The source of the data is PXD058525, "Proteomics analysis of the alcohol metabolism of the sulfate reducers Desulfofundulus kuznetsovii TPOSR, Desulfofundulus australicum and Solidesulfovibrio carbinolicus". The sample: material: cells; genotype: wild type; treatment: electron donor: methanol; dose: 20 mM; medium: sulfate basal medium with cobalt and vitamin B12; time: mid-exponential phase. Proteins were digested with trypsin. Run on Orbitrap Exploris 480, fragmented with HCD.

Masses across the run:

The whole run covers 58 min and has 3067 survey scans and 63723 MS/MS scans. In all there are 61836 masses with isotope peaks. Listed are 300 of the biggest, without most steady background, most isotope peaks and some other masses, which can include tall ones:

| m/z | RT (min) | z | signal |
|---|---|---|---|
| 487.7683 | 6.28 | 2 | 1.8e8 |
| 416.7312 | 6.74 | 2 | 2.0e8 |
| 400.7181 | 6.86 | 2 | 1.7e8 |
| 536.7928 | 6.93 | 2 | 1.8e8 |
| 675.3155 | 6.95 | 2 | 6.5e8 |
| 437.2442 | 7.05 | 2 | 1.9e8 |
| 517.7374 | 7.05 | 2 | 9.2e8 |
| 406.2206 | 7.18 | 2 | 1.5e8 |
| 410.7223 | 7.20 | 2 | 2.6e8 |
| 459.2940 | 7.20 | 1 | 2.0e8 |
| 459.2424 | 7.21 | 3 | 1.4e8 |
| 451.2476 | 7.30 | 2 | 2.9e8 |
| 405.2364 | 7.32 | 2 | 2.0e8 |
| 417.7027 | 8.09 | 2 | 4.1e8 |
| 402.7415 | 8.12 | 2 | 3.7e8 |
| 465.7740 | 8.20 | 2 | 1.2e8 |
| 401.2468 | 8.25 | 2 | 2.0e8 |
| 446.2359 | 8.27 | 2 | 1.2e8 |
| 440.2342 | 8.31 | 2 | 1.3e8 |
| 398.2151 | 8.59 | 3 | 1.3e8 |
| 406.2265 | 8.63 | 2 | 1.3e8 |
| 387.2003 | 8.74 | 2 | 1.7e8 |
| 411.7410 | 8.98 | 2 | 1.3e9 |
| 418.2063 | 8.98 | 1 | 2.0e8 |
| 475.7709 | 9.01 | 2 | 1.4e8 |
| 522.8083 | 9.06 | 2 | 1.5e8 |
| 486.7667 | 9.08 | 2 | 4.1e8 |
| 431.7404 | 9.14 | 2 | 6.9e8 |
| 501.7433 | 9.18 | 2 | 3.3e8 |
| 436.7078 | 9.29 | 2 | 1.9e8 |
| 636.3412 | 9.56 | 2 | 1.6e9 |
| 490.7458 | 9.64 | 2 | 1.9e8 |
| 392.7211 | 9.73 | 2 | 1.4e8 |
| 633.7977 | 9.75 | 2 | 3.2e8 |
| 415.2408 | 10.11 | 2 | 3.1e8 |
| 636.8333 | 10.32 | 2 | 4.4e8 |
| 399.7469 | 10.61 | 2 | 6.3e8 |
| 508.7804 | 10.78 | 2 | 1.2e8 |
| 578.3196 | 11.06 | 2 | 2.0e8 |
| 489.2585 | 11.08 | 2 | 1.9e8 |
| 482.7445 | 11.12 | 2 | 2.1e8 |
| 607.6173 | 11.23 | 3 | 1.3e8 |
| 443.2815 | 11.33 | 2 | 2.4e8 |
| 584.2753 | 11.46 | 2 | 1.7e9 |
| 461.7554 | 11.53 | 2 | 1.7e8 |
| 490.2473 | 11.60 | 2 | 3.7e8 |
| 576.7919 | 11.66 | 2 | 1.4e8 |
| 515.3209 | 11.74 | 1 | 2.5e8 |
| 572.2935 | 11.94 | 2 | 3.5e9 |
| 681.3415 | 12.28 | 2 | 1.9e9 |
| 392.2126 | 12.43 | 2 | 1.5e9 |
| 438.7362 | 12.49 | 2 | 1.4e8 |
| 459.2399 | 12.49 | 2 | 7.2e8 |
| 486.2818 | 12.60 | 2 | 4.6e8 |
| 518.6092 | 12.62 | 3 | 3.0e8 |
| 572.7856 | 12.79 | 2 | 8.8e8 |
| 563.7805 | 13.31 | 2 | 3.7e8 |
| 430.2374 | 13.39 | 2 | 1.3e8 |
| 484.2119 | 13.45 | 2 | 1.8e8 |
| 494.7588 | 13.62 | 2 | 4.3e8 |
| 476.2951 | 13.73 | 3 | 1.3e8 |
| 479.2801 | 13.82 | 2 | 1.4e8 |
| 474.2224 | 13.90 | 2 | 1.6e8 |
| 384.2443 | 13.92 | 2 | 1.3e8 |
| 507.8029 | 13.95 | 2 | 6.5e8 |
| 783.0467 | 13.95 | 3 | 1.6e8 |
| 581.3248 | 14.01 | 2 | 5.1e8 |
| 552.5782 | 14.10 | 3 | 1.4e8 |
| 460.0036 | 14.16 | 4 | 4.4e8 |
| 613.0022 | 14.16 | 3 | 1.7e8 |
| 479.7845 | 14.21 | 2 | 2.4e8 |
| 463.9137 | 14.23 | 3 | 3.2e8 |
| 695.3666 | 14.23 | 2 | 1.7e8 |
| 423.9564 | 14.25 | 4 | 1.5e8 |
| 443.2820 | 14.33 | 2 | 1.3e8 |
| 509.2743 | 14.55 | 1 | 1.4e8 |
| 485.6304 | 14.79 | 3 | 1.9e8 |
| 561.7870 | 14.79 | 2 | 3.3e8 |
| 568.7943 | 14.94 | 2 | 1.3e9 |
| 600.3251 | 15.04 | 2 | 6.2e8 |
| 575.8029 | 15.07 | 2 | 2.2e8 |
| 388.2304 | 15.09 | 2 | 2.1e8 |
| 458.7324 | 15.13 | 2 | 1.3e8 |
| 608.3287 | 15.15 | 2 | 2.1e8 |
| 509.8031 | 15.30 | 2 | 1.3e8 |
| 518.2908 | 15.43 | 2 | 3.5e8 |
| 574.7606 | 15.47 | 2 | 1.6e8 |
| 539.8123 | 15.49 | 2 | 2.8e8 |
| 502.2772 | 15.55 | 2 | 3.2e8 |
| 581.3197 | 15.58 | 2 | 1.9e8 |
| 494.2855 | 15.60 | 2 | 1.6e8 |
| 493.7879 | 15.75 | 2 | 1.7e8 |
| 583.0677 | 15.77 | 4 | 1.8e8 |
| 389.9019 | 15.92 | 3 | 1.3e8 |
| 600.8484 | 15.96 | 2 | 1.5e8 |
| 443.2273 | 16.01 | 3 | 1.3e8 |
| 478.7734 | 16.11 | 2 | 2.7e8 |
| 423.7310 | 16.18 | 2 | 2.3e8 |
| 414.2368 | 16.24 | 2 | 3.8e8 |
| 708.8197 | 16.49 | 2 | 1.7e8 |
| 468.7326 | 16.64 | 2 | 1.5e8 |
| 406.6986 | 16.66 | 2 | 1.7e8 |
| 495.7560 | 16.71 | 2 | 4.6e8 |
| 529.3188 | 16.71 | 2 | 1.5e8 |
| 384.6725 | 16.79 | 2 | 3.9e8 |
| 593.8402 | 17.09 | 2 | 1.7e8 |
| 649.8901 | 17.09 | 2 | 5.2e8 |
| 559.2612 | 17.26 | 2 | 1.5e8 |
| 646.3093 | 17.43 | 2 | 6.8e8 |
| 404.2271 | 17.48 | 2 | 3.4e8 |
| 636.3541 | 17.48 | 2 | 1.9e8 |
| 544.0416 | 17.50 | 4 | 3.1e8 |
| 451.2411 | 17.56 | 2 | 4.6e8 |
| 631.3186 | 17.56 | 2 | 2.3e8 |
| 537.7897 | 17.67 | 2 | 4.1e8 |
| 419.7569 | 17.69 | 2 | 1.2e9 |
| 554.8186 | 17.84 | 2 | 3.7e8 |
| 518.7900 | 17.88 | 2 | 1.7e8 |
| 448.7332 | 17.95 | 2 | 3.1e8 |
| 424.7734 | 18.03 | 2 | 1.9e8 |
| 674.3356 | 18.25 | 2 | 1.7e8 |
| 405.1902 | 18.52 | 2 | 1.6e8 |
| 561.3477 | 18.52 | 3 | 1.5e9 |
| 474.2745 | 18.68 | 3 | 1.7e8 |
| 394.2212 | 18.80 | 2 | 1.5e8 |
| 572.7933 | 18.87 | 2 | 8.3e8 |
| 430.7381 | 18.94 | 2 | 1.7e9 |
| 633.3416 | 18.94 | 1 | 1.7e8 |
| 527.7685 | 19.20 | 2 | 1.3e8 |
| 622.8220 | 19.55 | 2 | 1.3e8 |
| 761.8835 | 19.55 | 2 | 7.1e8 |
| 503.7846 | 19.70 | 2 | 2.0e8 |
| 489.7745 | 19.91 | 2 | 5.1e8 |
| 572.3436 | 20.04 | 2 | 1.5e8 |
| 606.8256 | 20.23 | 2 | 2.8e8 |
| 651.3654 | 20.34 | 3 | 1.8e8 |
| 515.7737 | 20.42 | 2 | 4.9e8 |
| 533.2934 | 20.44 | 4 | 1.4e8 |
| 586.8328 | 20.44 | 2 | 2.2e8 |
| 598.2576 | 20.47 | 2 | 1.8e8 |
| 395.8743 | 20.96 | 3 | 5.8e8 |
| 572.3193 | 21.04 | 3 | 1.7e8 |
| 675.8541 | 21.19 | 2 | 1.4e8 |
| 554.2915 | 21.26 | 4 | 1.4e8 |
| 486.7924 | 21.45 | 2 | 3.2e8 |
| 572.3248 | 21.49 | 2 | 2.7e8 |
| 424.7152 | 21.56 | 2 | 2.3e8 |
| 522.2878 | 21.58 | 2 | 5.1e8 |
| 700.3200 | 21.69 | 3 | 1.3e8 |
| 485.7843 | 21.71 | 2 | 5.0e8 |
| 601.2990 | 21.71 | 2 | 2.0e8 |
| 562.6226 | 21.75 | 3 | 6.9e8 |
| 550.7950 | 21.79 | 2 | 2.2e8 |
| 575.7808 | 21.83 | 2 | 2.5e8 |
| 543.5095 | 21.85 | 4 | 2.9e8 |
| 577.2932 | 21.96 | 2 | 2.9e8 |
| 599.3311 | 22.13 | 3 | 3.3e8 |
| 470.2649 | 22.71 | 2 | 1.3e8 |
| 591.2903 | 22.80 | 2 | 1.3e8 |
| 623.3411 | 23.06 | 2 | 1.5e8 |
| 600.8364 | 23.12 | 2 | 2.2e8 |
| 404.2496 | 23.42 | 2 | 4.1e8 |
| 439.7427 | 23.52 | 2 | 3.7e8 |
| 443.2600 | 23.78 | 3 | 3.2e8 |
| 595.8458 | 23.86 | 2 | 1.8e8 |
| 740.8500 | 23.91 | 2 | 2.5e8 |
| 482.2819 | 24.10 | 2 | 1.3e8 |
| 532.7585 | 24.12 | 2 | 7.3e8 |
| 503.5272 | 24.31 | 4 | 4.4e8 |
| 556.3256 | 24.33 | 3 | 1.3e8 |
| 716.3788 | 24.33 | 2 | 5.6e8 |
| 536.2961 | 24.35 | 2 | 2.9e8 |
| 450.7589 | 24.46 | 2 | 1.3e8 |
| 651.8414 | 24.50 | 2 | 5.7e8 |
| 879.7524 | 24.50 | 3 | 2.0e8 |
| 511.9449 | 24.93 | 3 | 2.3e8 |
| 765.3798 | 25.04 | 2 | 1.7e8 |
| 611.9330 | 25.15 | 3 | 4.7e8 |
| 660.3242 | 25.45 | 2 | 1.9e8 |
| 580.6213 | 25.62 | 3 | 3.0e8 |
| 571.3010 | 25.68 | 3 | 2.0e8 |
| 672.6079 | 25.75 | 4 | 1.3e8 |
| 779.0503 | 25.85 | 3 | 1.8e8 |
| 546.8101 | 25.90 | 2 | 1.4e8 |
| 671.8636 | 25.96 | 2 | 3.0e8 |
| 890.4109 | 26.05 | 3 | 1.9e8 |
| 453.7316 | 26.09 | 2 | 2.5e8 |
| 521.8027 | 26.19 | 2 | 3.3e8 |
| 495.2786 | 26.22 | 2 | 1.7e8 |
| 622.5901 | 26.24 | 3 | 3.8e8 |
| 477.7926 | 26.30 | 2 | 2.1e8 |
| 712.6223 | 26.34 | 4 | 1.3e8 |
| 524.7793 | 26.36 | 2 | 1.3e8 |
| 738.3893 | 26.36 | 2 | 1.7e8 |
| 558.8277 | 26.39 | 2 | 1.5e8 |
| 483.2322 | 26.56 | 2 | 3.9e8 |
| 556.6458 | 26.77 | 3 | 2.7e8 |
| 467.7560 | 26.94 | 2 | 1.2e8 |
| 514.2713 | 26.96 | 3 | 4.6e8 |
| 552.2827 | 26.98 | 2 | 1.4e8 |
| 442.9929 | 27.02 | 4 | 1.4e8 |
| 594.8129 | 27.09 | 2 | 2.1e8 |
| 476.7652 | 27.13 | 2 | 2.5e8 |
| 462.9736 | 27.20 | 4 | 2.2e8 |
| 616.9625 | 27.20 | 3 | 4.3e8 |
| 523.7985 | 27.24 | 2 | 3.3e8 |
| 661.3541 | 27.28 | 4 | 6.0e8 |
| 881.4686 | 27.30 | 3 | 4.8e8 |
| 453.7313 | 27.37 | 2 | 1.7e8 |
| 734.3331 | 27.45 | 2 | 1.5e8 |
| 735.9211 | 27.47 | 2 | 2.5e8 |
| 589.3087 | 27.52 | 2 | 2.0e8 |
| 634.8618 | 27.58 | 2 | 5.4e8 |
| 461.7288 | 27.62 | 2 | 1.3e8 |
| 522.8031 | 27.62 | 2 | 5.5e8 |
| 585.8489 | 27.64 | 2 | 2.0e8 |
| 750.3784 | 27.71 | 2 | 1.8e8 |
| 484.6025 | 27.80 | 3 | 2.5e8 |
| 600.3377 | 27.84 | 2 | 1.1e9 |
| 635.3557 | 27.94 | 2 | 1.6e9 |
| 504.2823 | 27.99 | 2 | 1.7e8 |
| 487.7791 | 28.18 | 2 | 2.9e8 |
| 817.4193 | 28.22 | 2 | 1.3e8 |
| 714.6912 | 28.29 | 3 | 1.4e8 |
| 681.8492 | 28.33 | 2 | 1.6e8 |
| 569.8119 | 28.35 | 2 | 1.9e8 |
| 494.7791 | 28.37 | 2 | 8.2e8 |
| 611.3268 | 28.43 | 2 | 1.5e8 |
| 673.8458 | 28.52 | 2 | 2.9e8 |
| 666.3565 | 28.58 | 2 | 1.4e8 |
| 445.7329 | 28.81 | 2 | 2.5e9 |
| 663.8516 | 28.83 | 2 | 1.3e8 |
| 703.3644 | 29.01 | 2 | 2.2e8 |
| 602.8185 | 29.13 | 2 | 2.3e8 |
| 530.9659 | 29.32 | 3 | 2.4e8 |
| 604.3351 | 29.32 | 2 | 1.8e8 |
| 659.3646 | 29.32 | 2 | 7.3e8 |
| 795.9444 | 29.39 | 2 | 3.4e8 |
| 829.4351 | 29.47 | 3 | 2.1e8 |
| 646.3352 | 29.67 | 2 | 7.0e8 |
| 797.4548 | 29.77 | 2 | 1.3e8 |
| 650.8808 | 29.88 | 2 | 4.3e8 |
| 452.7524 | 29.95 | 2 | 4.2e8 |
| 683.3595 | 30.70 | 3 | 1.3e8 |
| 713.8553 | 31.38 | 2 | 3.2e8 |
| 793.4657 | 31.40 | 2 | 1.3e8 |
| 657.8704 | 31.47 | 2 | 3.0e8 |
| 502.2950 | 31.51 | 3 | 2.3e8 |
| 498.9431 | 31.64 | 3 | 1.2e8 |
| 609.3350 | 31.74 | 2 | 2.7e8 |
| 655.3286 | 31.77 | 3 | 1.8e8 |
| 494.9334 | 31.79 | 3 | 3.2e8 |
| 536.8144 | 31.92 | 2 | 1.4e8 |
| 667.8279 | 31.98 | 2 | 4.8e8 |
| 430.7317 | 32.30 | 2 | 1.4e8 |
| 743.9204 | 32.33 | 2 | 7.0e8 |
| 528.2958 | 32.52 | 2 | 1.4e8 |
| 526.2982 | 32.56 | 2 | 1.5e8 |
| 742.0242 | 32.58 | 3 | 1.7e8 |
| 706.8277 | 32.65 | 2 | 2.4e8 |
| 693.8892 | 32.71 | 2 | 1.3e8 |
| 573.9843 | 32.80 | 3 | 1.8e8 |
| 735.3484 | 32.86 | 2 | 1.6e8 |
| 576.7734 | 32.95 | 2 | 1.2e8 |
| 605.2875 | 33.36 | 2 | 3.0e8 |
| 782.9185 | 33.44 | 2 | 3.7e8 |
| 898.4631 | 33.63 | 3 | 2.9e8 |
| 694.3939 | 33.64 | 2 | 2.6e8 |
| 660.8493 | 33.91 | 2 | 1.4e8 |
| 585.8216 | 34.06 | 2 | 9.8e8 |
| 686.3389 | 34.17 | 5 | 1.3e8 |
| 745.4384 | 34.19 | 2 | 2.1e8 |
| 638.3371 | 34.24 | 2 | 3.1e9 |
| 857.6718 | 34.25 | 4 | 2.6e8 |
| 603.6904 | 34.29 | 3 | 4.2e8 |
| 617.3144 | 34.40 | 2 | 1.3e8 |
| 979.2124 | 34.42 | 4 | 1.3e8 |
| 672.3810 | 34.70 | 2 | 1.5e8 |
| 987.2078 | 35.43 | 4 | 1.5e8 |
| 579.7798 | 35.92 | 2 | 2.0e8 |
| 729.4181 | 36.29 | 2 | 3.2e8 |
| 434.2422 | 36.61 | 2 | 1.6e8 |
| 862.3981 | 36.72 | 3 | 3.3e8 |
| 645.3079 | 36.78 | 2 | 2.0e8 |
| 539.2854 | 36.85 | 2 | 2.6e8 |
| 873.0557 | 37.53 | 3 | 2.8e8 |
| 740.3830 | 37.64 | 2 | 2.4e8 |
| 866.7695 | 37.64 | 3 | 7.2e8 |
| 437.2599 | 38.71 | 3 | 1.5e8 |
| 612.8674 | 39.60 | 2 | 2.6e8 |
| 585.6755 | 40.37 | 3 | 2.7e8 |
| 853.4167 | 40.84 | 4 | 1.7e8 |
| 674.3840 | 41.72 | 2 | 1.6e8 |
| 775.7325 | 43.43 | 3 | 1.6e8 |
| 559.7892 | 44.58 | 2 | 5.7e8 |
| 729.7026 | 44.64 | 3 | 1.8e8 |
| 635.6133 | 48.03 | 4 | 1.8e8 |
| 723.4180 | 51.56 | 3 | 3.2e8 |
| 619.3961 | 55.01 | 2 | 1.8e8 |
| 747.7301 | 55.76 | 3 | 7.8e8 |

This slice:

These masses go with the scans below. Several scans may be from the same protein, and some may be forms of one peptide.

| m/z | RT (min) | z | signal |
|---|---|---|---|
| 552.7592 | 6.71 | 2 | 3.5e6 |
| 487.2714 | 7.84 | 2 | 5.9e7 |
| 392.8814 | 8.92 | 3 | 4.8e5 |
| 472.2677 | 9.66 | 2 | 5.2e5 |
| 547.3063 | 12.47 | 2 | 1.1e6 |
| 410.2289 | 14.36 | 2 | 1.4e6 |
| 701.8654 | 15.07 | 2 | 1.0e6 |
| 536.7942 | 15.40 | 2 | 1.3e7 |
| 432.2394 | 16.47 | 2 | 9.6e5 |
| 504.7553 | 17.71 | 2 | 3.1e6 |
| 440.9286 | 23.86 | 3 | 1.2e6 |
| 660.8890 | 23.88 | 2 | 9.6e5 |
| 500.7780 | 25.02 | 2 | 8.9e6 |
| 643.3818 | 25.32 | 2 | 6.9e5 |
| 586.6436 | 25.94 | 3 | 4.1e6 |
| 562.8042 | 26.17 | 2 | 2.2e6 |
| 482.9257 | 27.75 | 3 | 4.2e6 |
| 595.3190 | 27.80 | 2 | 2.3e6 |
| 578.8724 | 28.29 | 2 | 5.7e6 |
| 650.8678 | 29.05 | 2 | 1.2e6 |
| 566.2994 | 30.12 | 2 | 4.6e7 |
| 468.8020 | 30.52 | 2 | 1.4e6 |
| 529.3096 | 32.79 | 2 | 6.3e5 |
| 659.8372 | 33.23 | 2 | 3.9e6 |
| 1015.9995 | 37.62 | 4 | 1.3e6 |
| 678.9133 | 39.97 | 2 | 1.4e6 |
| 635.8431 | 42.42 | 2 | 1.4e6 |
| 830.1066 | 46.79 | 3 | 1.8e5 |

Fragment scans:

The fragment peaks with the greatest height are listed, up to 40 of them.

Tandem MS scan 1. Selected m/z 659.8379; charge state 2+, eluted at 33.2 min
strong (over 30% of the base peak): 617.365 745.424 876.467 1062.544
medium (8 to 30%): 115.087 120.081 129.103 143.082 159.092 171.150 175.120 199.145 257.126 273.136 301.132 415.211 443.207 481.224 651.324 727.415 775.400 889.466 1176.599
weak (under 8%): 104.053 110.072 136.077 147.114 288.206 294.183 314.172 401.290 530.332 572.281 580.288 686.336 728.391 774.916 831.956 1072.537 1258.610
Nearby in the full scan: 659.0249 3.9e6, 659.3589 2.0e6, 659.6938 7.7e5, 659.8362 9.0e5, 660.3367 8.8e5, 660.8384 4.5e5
Fragment matches:
y1	175.120
y2	288.206
y3	401.290
y4	530.332
y5	617.365
y6	745.424
y7	876.467
y8	1062.544
y9	1176.599
b2	143.082
b3	257.126
b4	443.207
y6-H2O	727.415
y6-NH3	728.391
y9-NH3++	580.288
a2	115.087
a4	415.211
parent-NH3++	651.324
int(NW-CO)	273.136
int(NW)	301.132
Imm-M	104.053
Imm-W	159.092
Candidates:
1. AANWMQSELLR, firm, 99%
Protein: Aspartyl/glutamyl-tRNA(Asn/Gln) amidotransferase subunit B (gatB, A0A4P6HP37, Solidesulfovibrio carbinolicus)

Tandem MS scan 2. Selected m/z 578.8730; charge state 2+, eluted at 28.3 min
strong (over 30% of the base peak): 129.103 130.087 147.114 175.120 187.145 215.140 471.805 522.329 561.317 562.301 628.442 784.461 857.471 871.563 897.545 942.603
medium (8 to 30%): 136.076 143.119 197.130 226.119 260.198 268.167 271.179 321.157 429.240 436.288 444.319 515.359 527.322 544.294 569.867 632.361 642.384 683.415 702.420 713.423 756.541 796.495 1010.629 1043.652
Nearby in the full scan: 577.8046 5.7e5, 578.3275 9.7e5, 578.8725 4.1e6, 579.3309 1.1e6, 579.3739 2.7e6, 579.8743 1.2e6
Fragment matches:
y1	147.114
y2	260.198
y4	444.319
y5	515.359
y6	628.442
y7	756.541
y8	871.563
y8++	436.288
y9	942.603
y9++	471.805
y10	1043.652
y10++	522.329
b2	215.140
b6	642.384
b7	713.423
b8	784.461
b9	897.545
b10	1010.629
y1-H2O	129.103
y1-NH3	130.087
b2-H2O	197.130
b3-H2O	268.167
a2	187.145
parent-H2O++	569.867
Candidates:
1. LTADKLAALIK, firm, 99%
Protein: Aspartyl/glutamyl-tRNA(Asn/Gln) amidotransferase subunit B (gatB, A0A4P6HP37, Solidesulfovibrio carbinolicus)

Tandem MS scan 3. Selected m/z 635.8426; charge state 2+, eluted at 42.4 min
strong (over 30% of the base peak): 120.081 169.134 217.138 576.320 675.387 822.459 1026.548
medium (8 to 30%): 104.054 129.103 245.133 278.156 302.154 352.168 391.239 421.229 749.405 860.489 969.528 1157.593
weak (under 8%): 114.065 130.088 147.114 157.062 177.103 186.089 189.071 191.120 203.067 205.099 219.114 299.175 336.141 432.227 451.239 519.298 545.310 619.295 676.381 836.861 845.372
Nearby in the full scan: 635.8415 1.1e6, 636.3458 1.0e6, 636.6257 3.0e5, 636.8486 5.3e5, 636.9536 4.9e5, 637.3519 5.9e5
Fragment matches:
y1	147.114
y2	278.156
y3	391.239
y4	519.298
y5	576.320
y6	675.387
y7	822.459
y8	969.528
y9	1026.548
y10	1157.593
b2	245.133
b3	302.154
y1-H2O	129.103
y1-NH3	130.088
a2	217.138
int(GF-CO)	177.103
int(GQ)	186.089
int(MG)	189.071
int(GF)	205.099
int(GQI)	299.175
int(MGF)	336.141
int(GFF)	352.168
int(FVGQ)	432.227
int(GFFV)	451.239
Imm-M	104.054
Imm-F	120.081
Candidates:
1. LMGFFVGQIMK, firm, 99%
Protein: Aspartyl/glutamyl-tRNA(Asn/Gln) amidotransferase subunit B (gatB, A0A4P6HP37, Solidesulfovibrio carbinolicus)

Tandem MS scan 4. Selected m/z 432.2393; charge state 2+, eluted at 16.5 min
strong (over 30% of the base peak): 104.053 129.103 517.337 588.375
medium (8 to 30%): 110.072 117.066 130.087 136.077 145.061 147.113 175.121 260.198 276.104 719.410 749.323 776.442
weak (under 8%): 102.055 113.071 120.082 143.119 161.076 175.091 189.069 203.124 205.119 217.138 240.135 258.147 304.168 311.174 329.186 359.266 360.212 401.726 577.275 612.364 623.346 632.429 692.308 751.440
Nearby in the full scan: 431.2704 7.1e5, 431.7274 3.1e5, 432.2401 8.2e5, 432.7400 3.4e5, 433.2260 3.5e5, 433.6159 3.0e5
Fragment matches:
y1	147.113
y2	260.198
y3	359.266
y5	517.337
y6	588.375
y7	719.410
y7++	360.212
y8	776.442
b2	145.061
b3	276.104
y1-H2O	129.103
y1-NH3	130.087
a2	117.066
int(GM-CO)	161.076
int(GM)	189.069
int(GTV-H2O)	240.135
int(GTV)	258.147
int(AGTV)	329.186
Imm-M	104.053
Candidates:
1. SGMAGTVLK, firm, 99%
Protein: Translocation and assembly module TamB C-terminal domain-containing protein (C3Y92_15395, A0A4P6I3R0, Solidesulfovibrio carbinolicus)

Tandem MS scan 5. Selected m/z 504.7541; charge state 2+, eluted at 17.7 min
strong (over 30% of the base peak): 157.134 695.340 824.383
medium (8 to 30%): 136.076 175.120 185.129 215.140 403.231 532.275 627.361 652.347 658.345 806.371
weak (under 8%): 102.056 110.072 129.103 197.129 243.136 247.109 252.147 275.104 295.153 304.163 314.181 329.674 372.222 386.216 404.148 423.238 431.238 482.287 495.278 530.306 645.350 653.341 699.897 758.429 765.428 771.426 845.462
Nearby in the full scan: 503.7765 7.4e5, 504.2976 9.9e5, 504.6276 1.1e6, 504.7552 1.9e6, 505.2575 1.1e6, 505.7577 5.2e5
Fragment matches:
y1	175.120
y2	304.163
y3	403.231
y4	532.275
y5	695.340
y6	824.383
b2	185.129
y6-H2O	806.371
a2	157.134
int(IE-CO)	215.140
int(IE)	243.136
Imm-E	102.056
Imm-Y	136.076
Candidates:
1. AIEYEVER, firm, 99%
Protein: Aspartyl/glutamyl-tRNA(Asn/Gln) amidotransferase subunit B (gatB, A0A4P6HP37, Solidesulfovibrio carbinolicus)
Looks chimeric with: LGVNHHLIPVNAAR [z=3] - y4 431.238, y5 530.306, y6 627.361, b6 658.345, b7 771.426

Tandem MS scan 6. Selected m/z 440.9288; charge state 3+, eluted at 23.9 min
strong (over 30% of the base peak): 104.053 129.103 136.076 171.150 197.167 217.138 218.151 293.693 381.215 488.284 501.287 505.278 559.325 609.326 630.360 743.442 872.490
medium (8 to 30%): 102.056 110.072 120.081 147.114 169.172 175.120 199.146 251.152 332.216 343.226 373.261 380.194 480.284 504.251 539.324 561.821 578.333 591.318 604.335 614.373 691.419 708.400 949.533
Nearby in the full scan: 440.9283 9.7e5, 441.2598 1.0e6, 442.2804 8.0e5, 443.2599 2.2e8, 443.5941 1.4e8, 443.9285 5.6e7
Fragment matches:
y1	175.120
y3	373.261
y4	488.284
y5	559.325
y6	630.360
y7	743.442
y8	872.490
y9++	505.278
y10++	561.821
b2	199.146
b5	578.333
b6	691.419
a2	171.150
int(IHE)	380.194
Imm-E	102.056
Imm-H	110.072
Candidates:
1. VVIHEIAADVVR, firm, 99%
Protein: Translocation and assembly module TamB C-terminal domain-containing protein (C3Y92_15395, A0A4P6I3R0, Solidesulfovibrio carbinolicus)

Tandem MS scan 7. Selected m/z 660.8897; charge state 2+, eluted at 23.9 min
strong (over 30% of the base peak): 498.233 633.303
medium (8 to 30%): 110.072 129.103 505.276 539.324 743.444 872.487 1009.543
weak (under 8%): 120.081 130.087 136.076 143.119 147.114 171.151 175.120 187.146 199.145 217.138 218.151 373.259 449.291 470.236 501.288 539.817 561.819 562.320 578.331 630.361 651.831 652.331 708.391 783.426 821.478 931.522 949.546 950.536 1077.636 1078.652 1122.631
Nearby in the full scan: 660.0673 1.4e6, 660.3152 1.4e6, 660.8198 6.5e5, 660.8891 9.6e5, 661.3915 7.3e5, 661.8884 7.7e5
The same neutral mass as scan 6, in a different charge state and at about the same time. Shared peaks include scan 6's b5, y1, y3, y6, y7, y8, y9++ and y10++.
Fragment matches:
y1	175.120
y3	373.259
y6	630.361
y7	743.444
y8	872.487
y9	1009.543
y9++	505.276
y10	1122.631
y10++	561.819
b2	199.145
b4	449.291
b5	578.331
a2	171.151
Imm-H	110.072
y10++ iso1	562.320
Candidates:
1. VVIHEIAADVVR, firm, 99%
Protein: Translocation and assembly module TamB C-terminal domain-containing protein (C3Y92_15395, A0A4P6I3R0, Solidesulfovibrio carbinolicus)

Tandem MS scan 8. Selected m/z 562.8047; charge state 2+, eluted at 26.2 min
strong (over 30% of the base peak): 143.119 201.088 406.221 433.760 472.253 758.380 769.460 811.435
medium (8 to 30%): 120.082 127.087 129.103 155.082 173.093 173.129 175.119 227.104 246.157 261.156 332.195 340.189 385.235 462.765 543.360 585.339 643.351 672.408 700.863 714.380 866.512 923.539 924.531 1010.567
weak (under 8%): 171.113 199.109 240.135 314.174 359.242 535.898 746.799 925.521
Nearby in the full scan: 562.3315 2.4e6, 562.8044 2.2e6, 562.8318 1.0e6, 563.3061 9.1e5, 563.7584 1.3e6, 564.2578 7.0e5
Fragment matches:
y1	175.119
y2	246.157
y4	472.253
y5	585.339
y6	714.380
y7	811.435
y7++	406.221
y8++	462.765
b2	201.088
b3	314.174
a2	173.093
int(PE-CO)	199.109
int(PE)	227.104
int(ELP)	340.189
Candidates:
1. AELPELPEAR, firm, 99%
Protein: Aspartyl/glutamyl-tRNA(Asn/Gln) amidotransferase subunit B (gatB, A0A4P6HP37, Solidesulfovibrio carbinolicus)
Looks chimeric with: LSGPPEAILAR [z=2] - y3 359.242, y5 543.360, y6 672.408, y7 769.460, y8 866.512, y9 923.539, y10 1010.567

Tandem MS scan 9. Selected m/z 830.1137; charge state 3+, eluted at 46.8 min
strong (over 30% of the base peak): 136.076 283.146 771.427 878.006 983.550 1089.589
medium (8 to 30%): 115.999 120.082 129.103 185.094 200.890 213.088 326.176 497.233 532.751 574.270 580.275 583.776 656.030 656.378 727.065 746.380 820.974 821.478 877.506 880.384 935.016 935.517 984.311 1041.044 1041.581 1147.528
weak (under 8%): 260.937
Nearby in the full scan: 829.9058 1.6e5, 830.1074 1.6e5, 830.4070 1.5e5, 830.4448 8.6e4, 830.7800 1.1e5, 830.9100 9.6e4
Fragment matches:
y13++	771.427
y14++	820.974
y15++	877.506
y16++	935.016
y17++	983.550
y18++	1041.044
y19++	1089.589
y4-NH3	574.270
a2	283.146
int(PD-CO)	185.094
int(PD)	213.088
int(PDL)	326.176
Imm-F	120.082
Imm-Y	136.076
y14++ iso1	821.478
y15++ iso1	878.006
y16++ iso1	935.517
Candidates:
1. YFPDPDLVPVRIEAATLETWR, good, 90%
Protein: Aspartyl/glutamyl-tRNA(Asn/Gln) amidotransferase subunit B (gatB, A0A4P6HP37, Solidesulfovibrio carbinolicus)

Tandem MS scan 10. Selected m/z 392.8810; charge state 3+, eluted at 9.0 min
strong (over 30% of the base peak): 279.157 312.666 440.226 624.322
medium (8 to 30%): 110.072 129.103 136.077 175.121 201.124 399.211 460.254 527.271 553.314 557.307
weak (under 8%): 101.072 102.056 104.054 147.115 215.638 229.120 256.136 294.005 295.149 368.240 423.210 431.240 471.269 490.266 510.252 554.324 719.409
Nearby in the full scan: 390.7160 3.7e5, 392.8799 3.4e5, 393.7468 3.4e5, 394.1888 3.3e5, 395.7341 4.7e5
Fragment matches:
y1	175.121
y3	399.211
y4	527.271
y5	624.322
y5++	312.666
b4	440.226
b5	553.314
y2-NH3	295.149
y4-NH3	510.252
y6-H2O	719.409
int(DI-CO)	201.124
int(DI)	229.120
Imm-Q	101.072
Imm-H	110.072
Candidates:
1. RAPDIPQSHR, firm, 99%
Protein: Translocation and assembly module TamB C-terminal domain-containing protein (C3Y92_15395, A0A4P6I3R0, Solidesulfovibrio carbinolicus)

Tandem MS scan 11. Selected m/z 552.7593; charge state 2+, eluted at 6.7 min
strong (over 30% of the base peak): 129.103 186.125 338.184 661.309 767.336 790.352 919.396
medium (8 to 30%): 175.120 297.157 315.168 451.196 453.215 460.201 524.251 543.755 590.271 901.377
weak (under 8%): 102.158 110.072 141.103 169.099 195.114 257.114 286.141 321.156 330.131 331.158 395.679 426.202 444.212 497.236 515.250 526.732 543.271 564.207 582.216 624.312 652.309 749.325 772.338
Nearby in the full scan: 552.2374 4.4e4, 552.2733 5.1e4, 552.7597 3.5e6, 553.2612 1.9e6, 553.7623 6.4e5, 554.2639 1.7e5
Fragment matches:
y1	175.120
y2	338.184
y3	453.215
y4	590.271
y5	661.309
y5++	331.158
y6	790.352
y6++	395.679
y7	919.396
y7++	460.201
y8++	524.251
b2	186.125
b3	315.168
b4	444.212
b5	515.250
b6	652.309
b7	767.336
y2-NH3	321.156
y6-H2O	772.338
y7-H2O	901.377
y7-H2O++	451.196
b2-NH3	169.099
b3-H2O	297.157
b4-H2O	426.202
b5-H2O	497.236
b7-H2O	749.325
a6	624.312
parent-H2O++	543.755
int(EEA)	330.131
Imm-H	110.072
Candidates:
1. GKEEAHDYR, firm, 99%
Protein: Aspartyl/glutamyl-tRNA(Asn/Gln) amidotransferase subunit B (gatB, A0A4P6HP37, Solidesulfovibrio carbinolicus)

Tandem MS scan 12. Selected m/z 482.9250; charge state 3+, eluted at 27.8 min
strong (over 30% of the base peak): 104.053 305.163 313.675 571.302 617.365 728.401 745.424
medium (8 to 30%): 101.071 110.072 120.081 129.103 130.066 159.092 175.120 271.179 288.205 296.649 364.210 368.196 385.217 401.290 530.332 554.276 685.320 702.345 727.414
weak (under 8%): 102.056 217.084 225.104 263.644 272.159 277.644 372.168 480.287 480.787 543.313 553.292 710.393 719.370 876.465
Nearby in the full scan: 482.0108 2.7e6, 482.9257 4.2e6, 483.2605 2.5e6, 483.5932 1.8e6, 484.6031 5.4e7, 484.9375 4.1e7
Relative to scan 1, the neutral mass is about 128.09 Da heavier. Recurring here: that scan's y1, y2, y3, y4, y5, y6 and y7. Shifted by that mass: that scan's b2 to 271.179 (b3 here), b3 to 385.217 (b4 here), b4 to 571.302 (b5 here).
Fragment matches:
y1	175.120
y2	288.205
y3	401.290
y4	530.332
y5	617.365
y6	745.424
y7	876.465
b3	271.179
b4	385.217
b5	571.302
b6	702.345
y6-H2O	727.414
y6-NH3	728.401
y6-H2O++	364.210
b4-NH3	368.196
b5-H2O	553.292
b5-NH3	554.276
b5-NH3++	277.644
b6-NH3	685.320
int(SE)	217.084
int(ANW)	372.168
Imm-Q	101.071
Imm-E	102.056
Imm-M	104.053
Imm-W	159.092
Candidates:
1. KAANWMQSELLR, firm, 99%
Protein: Aspartyl/glutamyl-tRNA(Asn/Gln) amidotransferase subunit B (gatB, A0A4P6HP37, Solidesulfovibrio carbinolicus)

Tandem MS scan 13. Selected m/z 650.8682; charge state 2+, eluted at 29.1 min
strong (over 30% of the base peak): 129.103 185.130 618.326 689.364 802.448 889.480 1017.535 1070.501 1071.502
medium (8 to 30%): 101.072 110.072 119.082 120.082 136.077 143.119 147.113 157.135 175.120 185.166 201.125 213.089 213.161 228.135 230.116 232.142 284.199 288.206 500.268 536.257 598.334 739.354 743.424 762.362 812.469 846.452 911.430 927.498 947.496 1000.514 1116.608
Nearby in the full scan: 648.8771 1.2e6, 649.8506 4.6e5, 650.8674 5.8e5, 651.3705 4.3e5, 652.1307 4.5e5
Fragment matches:
y1	175.120
y2	232.142
y6	618.326
y7	689.364
y8	802.448
y9	889.480
y10	1017.535
y11	1116.608
b2	185.130
b3	284.199
y10-NH3	1000.514
y10-H2O++	500.268
a2	157.135
int(SL)	201.125
int(VQ)	228.135
Imm-Q	101.072
Candidates:
1. IAVQSLAGSLEGR, firm, 99%
Protein: Translocation and assembly module TamB C-terminal domain-containing protein (C3Y92_15395, A0A4P6I3R0, Solidesulfovibrio carbinolicus)

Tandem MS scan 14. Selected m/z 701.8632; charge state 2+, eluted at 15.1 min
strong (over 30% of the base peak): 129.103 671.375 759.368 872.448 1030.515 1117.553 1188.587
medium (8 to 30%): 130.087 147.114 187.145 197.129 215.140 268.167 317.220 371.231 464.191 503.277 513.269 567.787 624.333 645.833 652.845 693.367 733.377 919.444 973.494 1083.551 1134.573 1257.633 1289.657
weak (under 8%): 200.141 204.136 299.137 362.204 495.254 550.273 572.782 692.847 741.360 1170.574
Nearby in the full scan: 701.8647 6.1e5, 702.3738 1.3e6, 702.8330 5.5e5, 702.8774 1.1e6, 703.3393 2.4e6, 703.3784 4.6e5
Fragment matches:
y1	147.114
y2	204.136
y4	362.204
y8	759.368
y9	872.448
y10	973.494
y11	1030.515
y12	1117.553
y13	1188.587
y14	1289.657
b2	215.140
y1-H2O	129.103
y1-NH3	130.087
y8-H2O	741.360
y12-H2O++	550.273
y13-H2O	1170.574
b2-H2O	197.129
b3-H2O	268.167
b6-H2O	513.269
a2	187.145
parent-H2O++	692.847
Candidates:
1. ITASGTLGPNEASGK, firm, 99%
Protein: Translocation and assembly module TamB C-terminal domain-containing protein (C3Y92_15395, A0A4P6I3R0, Solidesulfovibrio carbinolicus)

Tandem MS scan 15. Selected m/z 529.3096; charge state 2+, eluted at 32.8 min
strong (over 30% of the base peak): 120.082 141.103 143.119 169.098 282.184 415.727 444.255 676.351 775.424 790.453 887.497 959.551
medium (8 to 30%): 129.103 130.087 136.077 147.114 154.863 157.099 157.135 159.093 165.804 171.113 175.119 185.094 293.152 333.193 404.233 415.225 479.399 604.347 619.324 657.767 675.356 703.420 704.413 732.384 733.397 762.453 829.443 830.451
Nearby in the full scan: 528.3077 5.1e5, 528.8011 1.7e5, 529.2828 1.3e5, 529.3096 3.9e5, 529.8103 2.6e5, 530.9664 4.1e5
Fragment matches:
y1	147.114
y3	404.233
y5	604.347
y6	703.420
y7	790.453
y8	887.497
y8++	444.255
b2	171.113
y1-H2O	129.103
y1-NH3	130.087
a2	143.119
Imm-W	159.093
Candidates:
1. GLPSVSLWAK, firm, 98%
Protein: Translocation and assembly module TamB C-terminal domain-containing protein (C3Y92_15395, A0A4P6I3R0, Solidesulfovibrio carbinolicus)

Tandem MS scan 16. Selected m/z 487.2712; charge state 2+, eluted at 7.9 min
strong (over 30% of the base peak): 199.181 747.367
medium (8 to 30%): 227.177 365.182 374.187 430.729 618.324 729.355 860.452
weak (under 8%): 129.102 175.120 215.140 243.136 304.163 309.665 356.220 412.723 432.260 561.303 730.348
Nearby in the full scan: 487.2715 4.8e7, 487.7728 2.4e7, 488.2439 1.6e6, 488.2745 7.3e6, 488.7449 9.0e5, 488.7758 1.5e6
Fragment matches:
y1	175.120
y2	304.163
y3	432.260
y4	561.303
y5	618.324
y5++	309.665
y6	747.367
y6++	374.187
y7	860.452
y7++	430.729
b2	227.177
b3	356.220
y6-H2O	729.355
y6-NH3	730.348
y6-H2O++	365.182
a2	199.181
int(IE-CO)	215.140
int(IE)	243.136
Candidates:
1. IIEGEKER, firm, 99%
Protein: Large ribosomal subunit protein bL19 (rplS, A0A4P6HJE3, Solidesulfovibrio carbinolicus)

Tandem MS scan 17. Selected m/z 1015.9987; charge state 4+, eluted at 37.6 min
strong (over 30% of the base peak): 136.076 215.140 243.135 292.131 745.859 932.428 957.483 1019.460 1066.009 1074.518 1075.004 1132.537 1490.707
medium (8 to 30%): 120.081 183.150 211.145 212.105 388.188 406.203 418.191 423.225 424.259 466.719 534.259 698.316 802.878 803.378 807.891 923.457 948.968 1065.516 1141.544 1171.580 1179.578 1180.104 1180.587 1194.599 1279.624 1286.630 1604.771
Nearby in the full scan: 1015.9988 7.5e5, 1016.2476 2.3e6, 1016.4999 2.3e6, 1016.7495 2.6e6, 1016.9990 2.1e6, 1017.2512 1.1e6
Fragment matches: none made
Candidates: not identified

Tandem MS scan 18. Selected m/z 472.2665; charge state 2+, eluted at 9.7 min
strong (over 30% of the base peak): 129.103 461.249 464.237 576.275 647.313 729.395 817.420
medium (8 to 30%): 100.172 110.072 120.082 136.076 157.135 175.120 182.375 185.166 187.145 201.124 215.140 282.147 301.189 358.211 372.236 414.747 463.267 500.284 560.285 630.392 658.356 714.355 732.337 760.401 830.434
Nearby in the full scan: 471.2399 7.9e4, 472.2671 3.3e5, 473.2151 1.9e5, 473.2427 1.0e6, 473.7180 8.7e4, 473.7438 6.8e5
Fragment matches:
y3	301.189
y4	358.211
y6	500.284
y8	658.356
y9	729.395
y10	830.434
b2	215.140
y1-H2O	129.103
a2	187.145
parent-H2O++	463.267
Candidates:
1. LTASAAAGPGK, firm, 99%
Protein: Translocation and assembly module TamB C-terminal domain-containing protein (C3Y92_15395, A0A4P6I3R0, Solidesulfovibrio carbinolicus)
Looks chimeric with: QGLADAQSR [z=2] - y1 175.120, y4 461.249, y5 576.275, y6 647.313, y7 760.401, y8 817.420

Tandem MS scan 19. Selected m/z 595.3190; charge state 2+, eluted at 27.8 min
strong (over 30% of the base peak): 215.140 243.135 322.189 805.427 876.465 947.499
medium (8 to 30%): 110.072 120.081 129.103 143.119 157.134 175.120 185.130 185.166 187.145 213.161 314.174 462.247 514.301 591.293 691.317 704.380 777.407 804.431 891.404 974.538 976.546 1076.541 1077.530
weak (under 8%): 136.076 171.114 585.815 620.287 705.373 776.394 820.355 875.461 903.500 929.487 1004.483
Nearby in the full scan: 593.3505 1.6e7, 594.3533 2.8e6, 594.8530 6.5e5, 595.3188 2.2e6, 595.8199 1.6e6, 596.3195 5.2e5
Fragment matches:
y1	175.120
y3	462.247
y4	591.293
y5	704.380
y6	805.427
y7	876.465
y8	947.499
y9	1076.541
b2	243.135
b3	314.174
y8-H2O	929.487
a2	215.140
Candidates:
1. IEAATLETWR, firm, 99%
Protein: Aspartyl/glutamyl-tRNA(Asn/Gln) amidotransferase subunit B (gatB, A0A4P6HP37, Solidesulfovibrio carbinolicus)

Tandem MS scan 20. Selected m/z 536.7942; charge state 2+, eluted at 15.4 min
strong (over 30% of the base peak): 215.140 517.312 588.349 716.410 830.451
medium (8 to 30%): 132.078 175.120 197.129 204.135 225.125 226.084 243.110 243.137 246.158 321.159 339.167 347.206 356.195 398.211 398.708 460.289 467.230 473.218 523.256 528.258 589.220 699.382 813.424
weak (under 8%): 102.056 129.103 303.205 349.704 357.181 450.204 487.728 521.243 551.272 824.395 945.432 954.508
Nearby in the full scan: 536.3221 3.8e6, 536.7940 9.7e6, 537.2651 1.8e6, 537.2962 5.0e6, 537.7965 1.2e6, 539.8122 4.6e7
Fragment matches:
y1	175.120
y2	246.158
y3	347.206
y4	460.289
y5	517.312
y6	588.349
y7	716.410
y8	830.451
b2	243.137
b3	357.181
y7-NH3	699.382
y7-H2O++	349.704
y8-NH3	813.424
b2-H2O	225.125
b3-H2O	339.167
b4-H2O	467.230
a1	102.056
a2	215.140
int(NQ)	243.110
int(LNQ)	356.195
Candidates:
1. ELNQAGLTAR, firm, 99%
Protein: Aspartyl/glutamyl-tRNA(Asn/Gln) amidotransferase subunit B (gatB, A0A4P6HP37, Solidesulfovibrio carbinolicus)

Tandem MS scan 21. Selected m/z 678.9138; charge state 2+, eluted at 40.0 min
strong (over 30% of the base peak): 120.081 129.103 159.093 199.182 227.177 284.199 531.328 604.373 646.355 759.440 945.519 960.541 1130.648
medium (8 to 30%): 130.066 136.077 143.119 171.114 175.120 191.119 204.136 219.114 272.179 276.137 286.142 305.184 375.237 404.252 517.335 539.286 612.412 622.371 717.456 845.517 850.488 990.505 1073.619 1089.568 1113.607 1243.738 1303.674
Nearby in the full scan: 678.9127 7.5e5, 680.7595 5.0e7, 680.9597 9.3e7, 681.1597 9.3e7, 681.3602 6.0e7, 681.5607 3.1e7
Fragment matches:
y2	204.136
y3	305.184
y4	404.252
y5	517.335
y6	604.373
y7	717.456
y8	845.517
y9	960.541
y10	1073.619
y11	1130.648
y12	1243.738
y12++	622.371
b2	227.177
b3	284.199
y1-H2O	129.103
a2	199.182
int(LG-CO)	143.119
int(LG)	171.114
int(GLD)	286.142
Candidates:
1. ILGLDQLSIVTGK, firm, 99%
Protein: Translocation and assembly module TamB C-terminal domain-containing protein (C3Y92_15395, A0A4P6I3R0, Solidesulfovibrio carbinolicus)
Looks chimeric with: AFGVEVKGDSVWLDGVLSR [z=3] - y1 175.120, b2 219.114, b3 276.137, y3 375.237, y5 531.328, y6 646.355, y7 759.440, y8 945.519, b11 1089.568, y12 1303.674

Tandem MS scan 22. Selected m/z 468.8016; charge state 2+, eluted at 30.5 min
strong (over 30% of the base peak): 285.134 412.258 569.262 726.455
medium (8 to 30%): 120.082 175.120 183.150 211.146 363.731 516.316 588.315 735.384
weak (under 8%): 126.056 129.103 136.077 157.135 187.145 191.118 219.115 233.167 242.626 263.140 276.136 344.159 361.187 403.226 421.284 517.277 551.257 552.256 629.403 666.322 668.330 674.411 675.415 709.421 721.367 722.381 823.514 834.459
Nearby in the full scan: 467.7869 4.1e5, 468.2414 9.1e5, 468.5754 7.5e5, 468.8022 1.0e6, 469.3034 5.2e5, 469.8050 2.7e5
Fragment matches:
y1	175.120
y4	516.316
y5	629.403
y6	726.455
y6++	363.731
y7	823.514
y7++	412.258
b2	211.146
b4	421.284
a2	183.150
Candidates:
1. LPPILLDR, firm, 99%
Protein: Translocation and assembly module TamB C-terminal domain-containing protein (C3Y92_15395, A0A4P6I3R0, Solidesulfovibrio carbinolicus)

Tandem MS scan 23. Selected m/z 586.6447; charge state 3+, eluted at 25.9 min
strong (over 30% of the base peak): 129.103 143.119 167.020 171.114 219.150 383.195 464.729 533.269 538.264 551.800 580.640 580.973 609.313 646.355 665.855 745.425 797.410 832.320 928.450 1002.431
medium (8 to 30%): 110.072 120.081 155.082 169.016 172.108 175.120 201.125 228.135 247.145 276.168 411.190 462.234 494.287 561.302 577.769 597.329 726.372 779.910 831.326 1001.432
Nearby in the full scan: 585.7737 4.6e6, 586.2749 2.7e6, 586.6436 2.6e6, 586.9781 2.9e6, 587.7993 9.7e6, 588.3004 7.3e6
Fragment matches:
y1	175.120
y2	276.168
y4	533.269
y5	646.355
y6	745.425
y9++	494.287
y10++	551.800
y11++	609.313
y12++	665.855
y14++	779.910
b4-NH3	411.190
a2	172.108
parent-H2O+++	580.640
parent-NH3+++	580.973
Candidates:
1. QADILDDGGKVIQETR, firm, 99%
Protein: Aspartyl/glutamyl-tRNA(Asn/Gln) amidotransferase subunit B (gatB, A0A4P6HP37, Solidesulfovibrio carbinolicus)

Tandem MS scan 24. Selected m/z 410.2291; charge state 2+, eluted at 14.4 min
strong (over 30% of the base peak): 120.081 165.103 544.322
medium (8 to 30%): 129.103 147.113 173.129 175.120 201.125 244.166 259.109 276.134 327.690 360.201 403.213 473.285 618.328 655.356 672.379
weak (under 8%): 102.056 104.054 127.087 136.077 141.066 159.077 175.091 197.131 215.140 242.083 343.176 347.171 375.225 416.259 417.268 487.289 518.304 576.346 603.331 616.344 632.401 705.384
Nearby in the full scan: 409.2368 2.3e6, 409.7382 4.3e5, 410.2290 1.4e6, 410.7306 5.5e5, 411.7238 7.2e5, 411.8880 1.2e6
Fragment matches:
y1	175.120
y3	360.201
y4	473.285
y5	544.322
y6	672.379
b2	276.134
b3	347.171
y3-NH3	343.176
y6-NH3	655.356
b2-NH3	259.109
Imm-F	120.081
Candidates:
1. FQAIGQR, firm, 99%
Protein: Glutamate racemase (murI, A0A4P6HNF0, Solidesulfovibrio carbinolicus)

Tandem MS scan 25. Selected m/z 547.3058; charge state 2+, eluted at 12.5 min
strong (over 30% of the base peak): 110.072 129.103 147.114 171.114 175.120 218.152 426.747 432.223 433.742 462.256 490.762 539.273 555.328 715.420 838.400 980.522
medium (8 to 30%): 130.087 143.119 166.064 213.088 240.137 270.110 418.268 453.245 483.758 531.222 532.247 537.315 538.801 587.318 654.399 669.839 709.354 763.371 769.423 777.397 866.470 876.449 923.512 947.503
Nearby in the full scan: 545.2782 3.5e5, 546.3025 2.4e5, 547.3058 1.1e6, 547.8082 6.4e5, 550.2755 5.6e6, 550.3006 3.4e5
Fragment matches:
y1	147.114
y2	218.152
y4	418.268
y5	555.328
y6	654.399
y7	769.423
y8	866.470
y8++	433.742
y9	923.512
y9++	462.256
y10	980.522
y10++	490.762
b2	171.114
b8	777.397
b9	876.449
b10	947.503
y1-H2O	129.103
y1-NH3	130.087
y5-H2O	537.315
y9-H2O++	453.245
a2	143.119
parent-NH3++	538.801
int(PD)	213.088
int(GPD)	270.110
Imm-H	110.072
Candidates:
1. LGGPDVHTVAK, firm, 99%
Protein: Glutamate racemase (murI, A0A4P6HNF0, Solidesulfovibrio carbinolicus)

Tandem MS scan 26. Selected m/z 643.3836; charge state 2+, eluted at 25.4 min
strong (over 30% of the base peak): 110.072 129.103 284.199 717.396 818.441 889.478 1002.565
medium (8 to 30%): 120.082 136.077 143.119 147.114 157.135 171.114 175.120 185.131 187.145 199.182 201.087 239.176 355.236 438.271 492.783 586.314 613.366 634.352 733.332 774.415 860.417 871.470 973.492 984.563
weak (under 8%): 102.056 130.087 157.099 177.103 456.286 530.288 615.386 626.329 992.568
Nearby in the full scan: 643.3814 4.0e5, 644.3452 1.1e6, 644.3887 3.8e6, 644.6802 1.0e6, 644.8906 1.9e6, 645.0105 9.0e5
Fragment matches:
y1	175.120
y7	717.396
y8	818.441
y9	889.478
y10	1002.565
b2	171.114
b3	284.199
y9-H2O	871.470
y10-H2O	984.563
y10-H2O++	492.783
a2	143.119
int(IA-CO)	157.135
int(IA)	185.131
int(GIIA)	355.236
Candidates:
1. IGIIATPSTVASR, firm, 99%
Protein: Glutamate racemase (murI, A0A4P6HNF0, Solidesulfovibrio carbinolicus)

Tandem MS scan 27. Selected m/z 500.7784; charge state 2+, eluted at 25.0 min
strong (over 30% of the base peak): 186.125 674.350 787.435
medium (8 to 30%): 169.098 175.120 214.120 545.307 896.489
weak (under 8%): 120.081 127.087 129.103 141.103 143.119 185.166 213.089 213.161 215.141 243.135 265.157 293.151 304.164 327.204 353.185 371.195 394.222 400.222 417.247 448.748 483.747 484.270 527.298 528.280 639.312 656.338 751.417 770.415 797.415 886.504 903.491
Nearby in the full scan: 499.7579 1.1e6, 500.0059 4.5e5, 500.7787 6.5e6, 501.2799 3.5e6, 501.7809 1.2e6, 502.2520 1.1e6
Fragment matches:
y1	175.120
y2	304.164
y3	417.247
y4	545.307
y5	674.350
y6	787.435
y6++	394.222
y7	886.504
b2	214.120
b3	327.204
y3-NH3	400.222
y4-H2O	527.298
y4-NH3	528.280
y5-H2O	656.338
y6-NH3	770.415
a2	186.125
int(VI-CO)	185.166
int(VI)	213.161
int(IE-CO)	215.141
int(IE)	243.135
int(IEQ-H2O)	353.185
int(IEQ)	371.195
Candidates:
1. NVIEQLER, firm, 99%
Protein: Large ribosomal subunit protein bL19 (rplS, A0A4P6HJE3, Solidesulfovibrio carbinolicus)

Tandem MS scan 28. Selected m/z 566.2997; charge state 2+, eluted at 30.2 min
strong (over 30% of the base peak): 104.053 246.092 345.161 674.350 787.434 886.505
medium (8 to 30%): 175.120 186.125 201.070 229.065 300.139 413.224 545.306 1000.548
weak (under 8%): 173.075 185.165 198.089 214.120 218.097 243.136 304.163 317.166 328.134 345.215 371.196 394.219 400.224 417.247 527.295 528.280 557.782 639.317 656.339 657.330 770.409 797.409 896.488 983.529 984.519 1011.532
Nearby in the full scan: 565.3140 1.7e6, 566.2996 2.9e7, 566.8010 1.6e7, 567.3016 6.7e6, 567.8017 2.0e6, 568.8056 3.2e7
Compared with scan 27, the neutral mass is about 131.04 Da heavier. The peaks in common include scan 27's y1, y2, y3, y4, y5, y6, y6++ and y7. Shifted by that mass: scan 27's b2 to 345.161 (b3 here).
Fragment matches:
y1	175.120
y2	304.163
y3	417.247
y4	545.306
y5	674.350
y6	787.434
y6++	394.219
y7	886.505
y8	1000.548
b2	246.092
b3	345.161
y3-NH3	400.224
y4-H2O	527.295
y4-NH3	528.280
y5-H2O	656.339
y6-NH3	770.409
y8-NH3	983.529
b2-NH3	229.065
b3-NH3	328.134
a2	218.097
a3	317.166
parent-NH3++	557.782
int(NV-CO)	186.125
int(NV)	214.120
int(IE)	243.136
int(IEQ)	371.196
Imm-M	104.053
Candidates:
1. MNVIEQLER, firm, 99%
Protein: Large ribosomal subunit protein bL19 (rplS, A0A4P6HJE3, Solidesulfovibrio carbinolicus)

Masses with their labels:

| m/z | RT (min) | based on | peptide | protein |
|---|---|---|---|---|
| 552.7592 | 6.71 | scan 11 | GKEEAHDYR | gatB |
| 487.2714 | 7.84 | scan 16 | IIEGEKER | rplS |
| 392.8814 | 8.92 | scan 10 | RAPDIPQSHR | Translocation and assembly module TamB C-terminal domain-containing protein (A0A4P6I3R0) |
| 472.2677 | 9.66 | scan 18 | LTASAAAGPGK | Translocation and assembly module TamB C-terminal domain-containing protein (A0A4P6I3R0) |
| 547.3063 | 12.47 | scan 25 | LGGPDVHTVAK | murI |
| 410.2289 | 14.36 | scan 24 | FQAIGQR | murI |
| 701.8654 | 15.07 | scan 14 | ITASGTLGPNEASGK | Translocation and assembly module TamB C-terminal domain-containing protein (A0A4P6I3R0) |
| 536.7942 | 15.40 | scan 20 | ELNQAGLTAR | gatB |
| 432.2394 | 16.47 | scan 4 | SGMAGTVLK | Translocation and assembly module TamB C-terminal domain-containing protein (A0A4P6I3R0) |
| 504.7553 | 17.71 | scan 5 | AIEYEVER | gatB |
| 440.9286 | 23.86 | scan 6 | VVIHEIAADVVR | Translocation and assembly module TamB C-terminal domain-containing protein (A0A4P6I3R0) |
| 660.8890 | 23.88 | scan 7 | VVIHEIAADVVR | Translocation and assembly module TamB C-terminal domain-containing protein (A0A4P6I3R0) |
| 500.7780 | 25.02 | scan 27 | NVIEQLER | rplS |
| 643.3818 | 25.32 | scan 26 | IGIIATPSTVASR | murI |
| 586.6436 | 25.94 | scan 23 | QADILDDGGKVIQETR | gatB |
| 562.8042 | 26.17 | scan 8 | AELPELPEAR | gatB |
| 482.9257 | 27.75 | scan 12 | KAANWMQSELLR | gatB |
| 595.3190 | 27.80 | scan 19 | IEAATLETWR | gatB |
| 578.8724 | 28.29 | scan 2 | LTADKLAALIK | gatB |
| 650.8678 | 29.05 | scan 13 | IAVQSLAGSLEGR | Translocation and assembly module TamB C-terminal domain-containing protein (A0A4P6I3R0) |
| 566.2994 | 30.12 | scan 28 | MNVIEQLER | rplS |
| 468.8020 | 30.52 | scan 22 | LPPILLDR | Translocation and assembly module TamB C-terminal domain-containing protein (A0A4P6I3R0) |
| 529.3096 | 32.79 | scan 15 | GLPSVSLWAK | Translocation and assembly module TamB C-terminal domain-containing protein (A0A4P6I3R0) |
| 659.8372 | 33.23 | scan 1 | AANWMQSELLR | gatB |
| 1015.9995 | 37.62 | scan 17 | no label | - |
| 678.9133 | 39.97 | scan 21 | ILGLDQLSIVTGK | Translocation and assembly module TamB C-terminal domain-containing protein (A0A4P6I3R0) |
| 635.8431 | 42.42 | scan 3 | LMGFFVGQIMK | gatB |
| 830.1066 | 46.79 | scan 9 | YFPDPDLVPVRIEAATLETWR | gatB |

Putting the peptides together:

- Scans 1, 2, 3, 5, 8, 9, 11, 12, 19, 20 and 23: 11 peptides of Aspartyl/glutamyl-tRNA(Asn/Gln) amidotransferase subunit B (gatB, A0A4P6HP37, Solidesulfovibrio carbinolicus). These scans cover residues 226-249, 263-302, 342-363, 367-377 and 446-456 of its 476 residues.
- Scans 4, 6, 7, 10, 13, 14, 15, 18, 21 and 22: 9 peptides of Translocation and assembly module TamB C-terminal domain-containing protein (C3Y92_15395, A0A4P6I3R0, Solidesulfovibrio carbinolicus). These scans cover residues 113-124, 127-136, 150-157, 766-776, 880-892, 923-937, 993-1002 and 1411-1432 of its 1488 residues.
- Scans 16, 27 and 28: 3 peptides of Large ribosomal subunit protein bL19 (rplS, A0A4P6HJE3, Solidesulfovibrio carbinolicus). These scans cover residues 1-9 and 31-38 of its 116 residues.
- Scans 24, 25 and 26: 3 peptides of Glutamate racemase (murI, A0A4P6HNF0, Solidesulfovibrio carbinolicus). These scans cover residues 114-126, 135-145 and 247-253 of its 270 residues.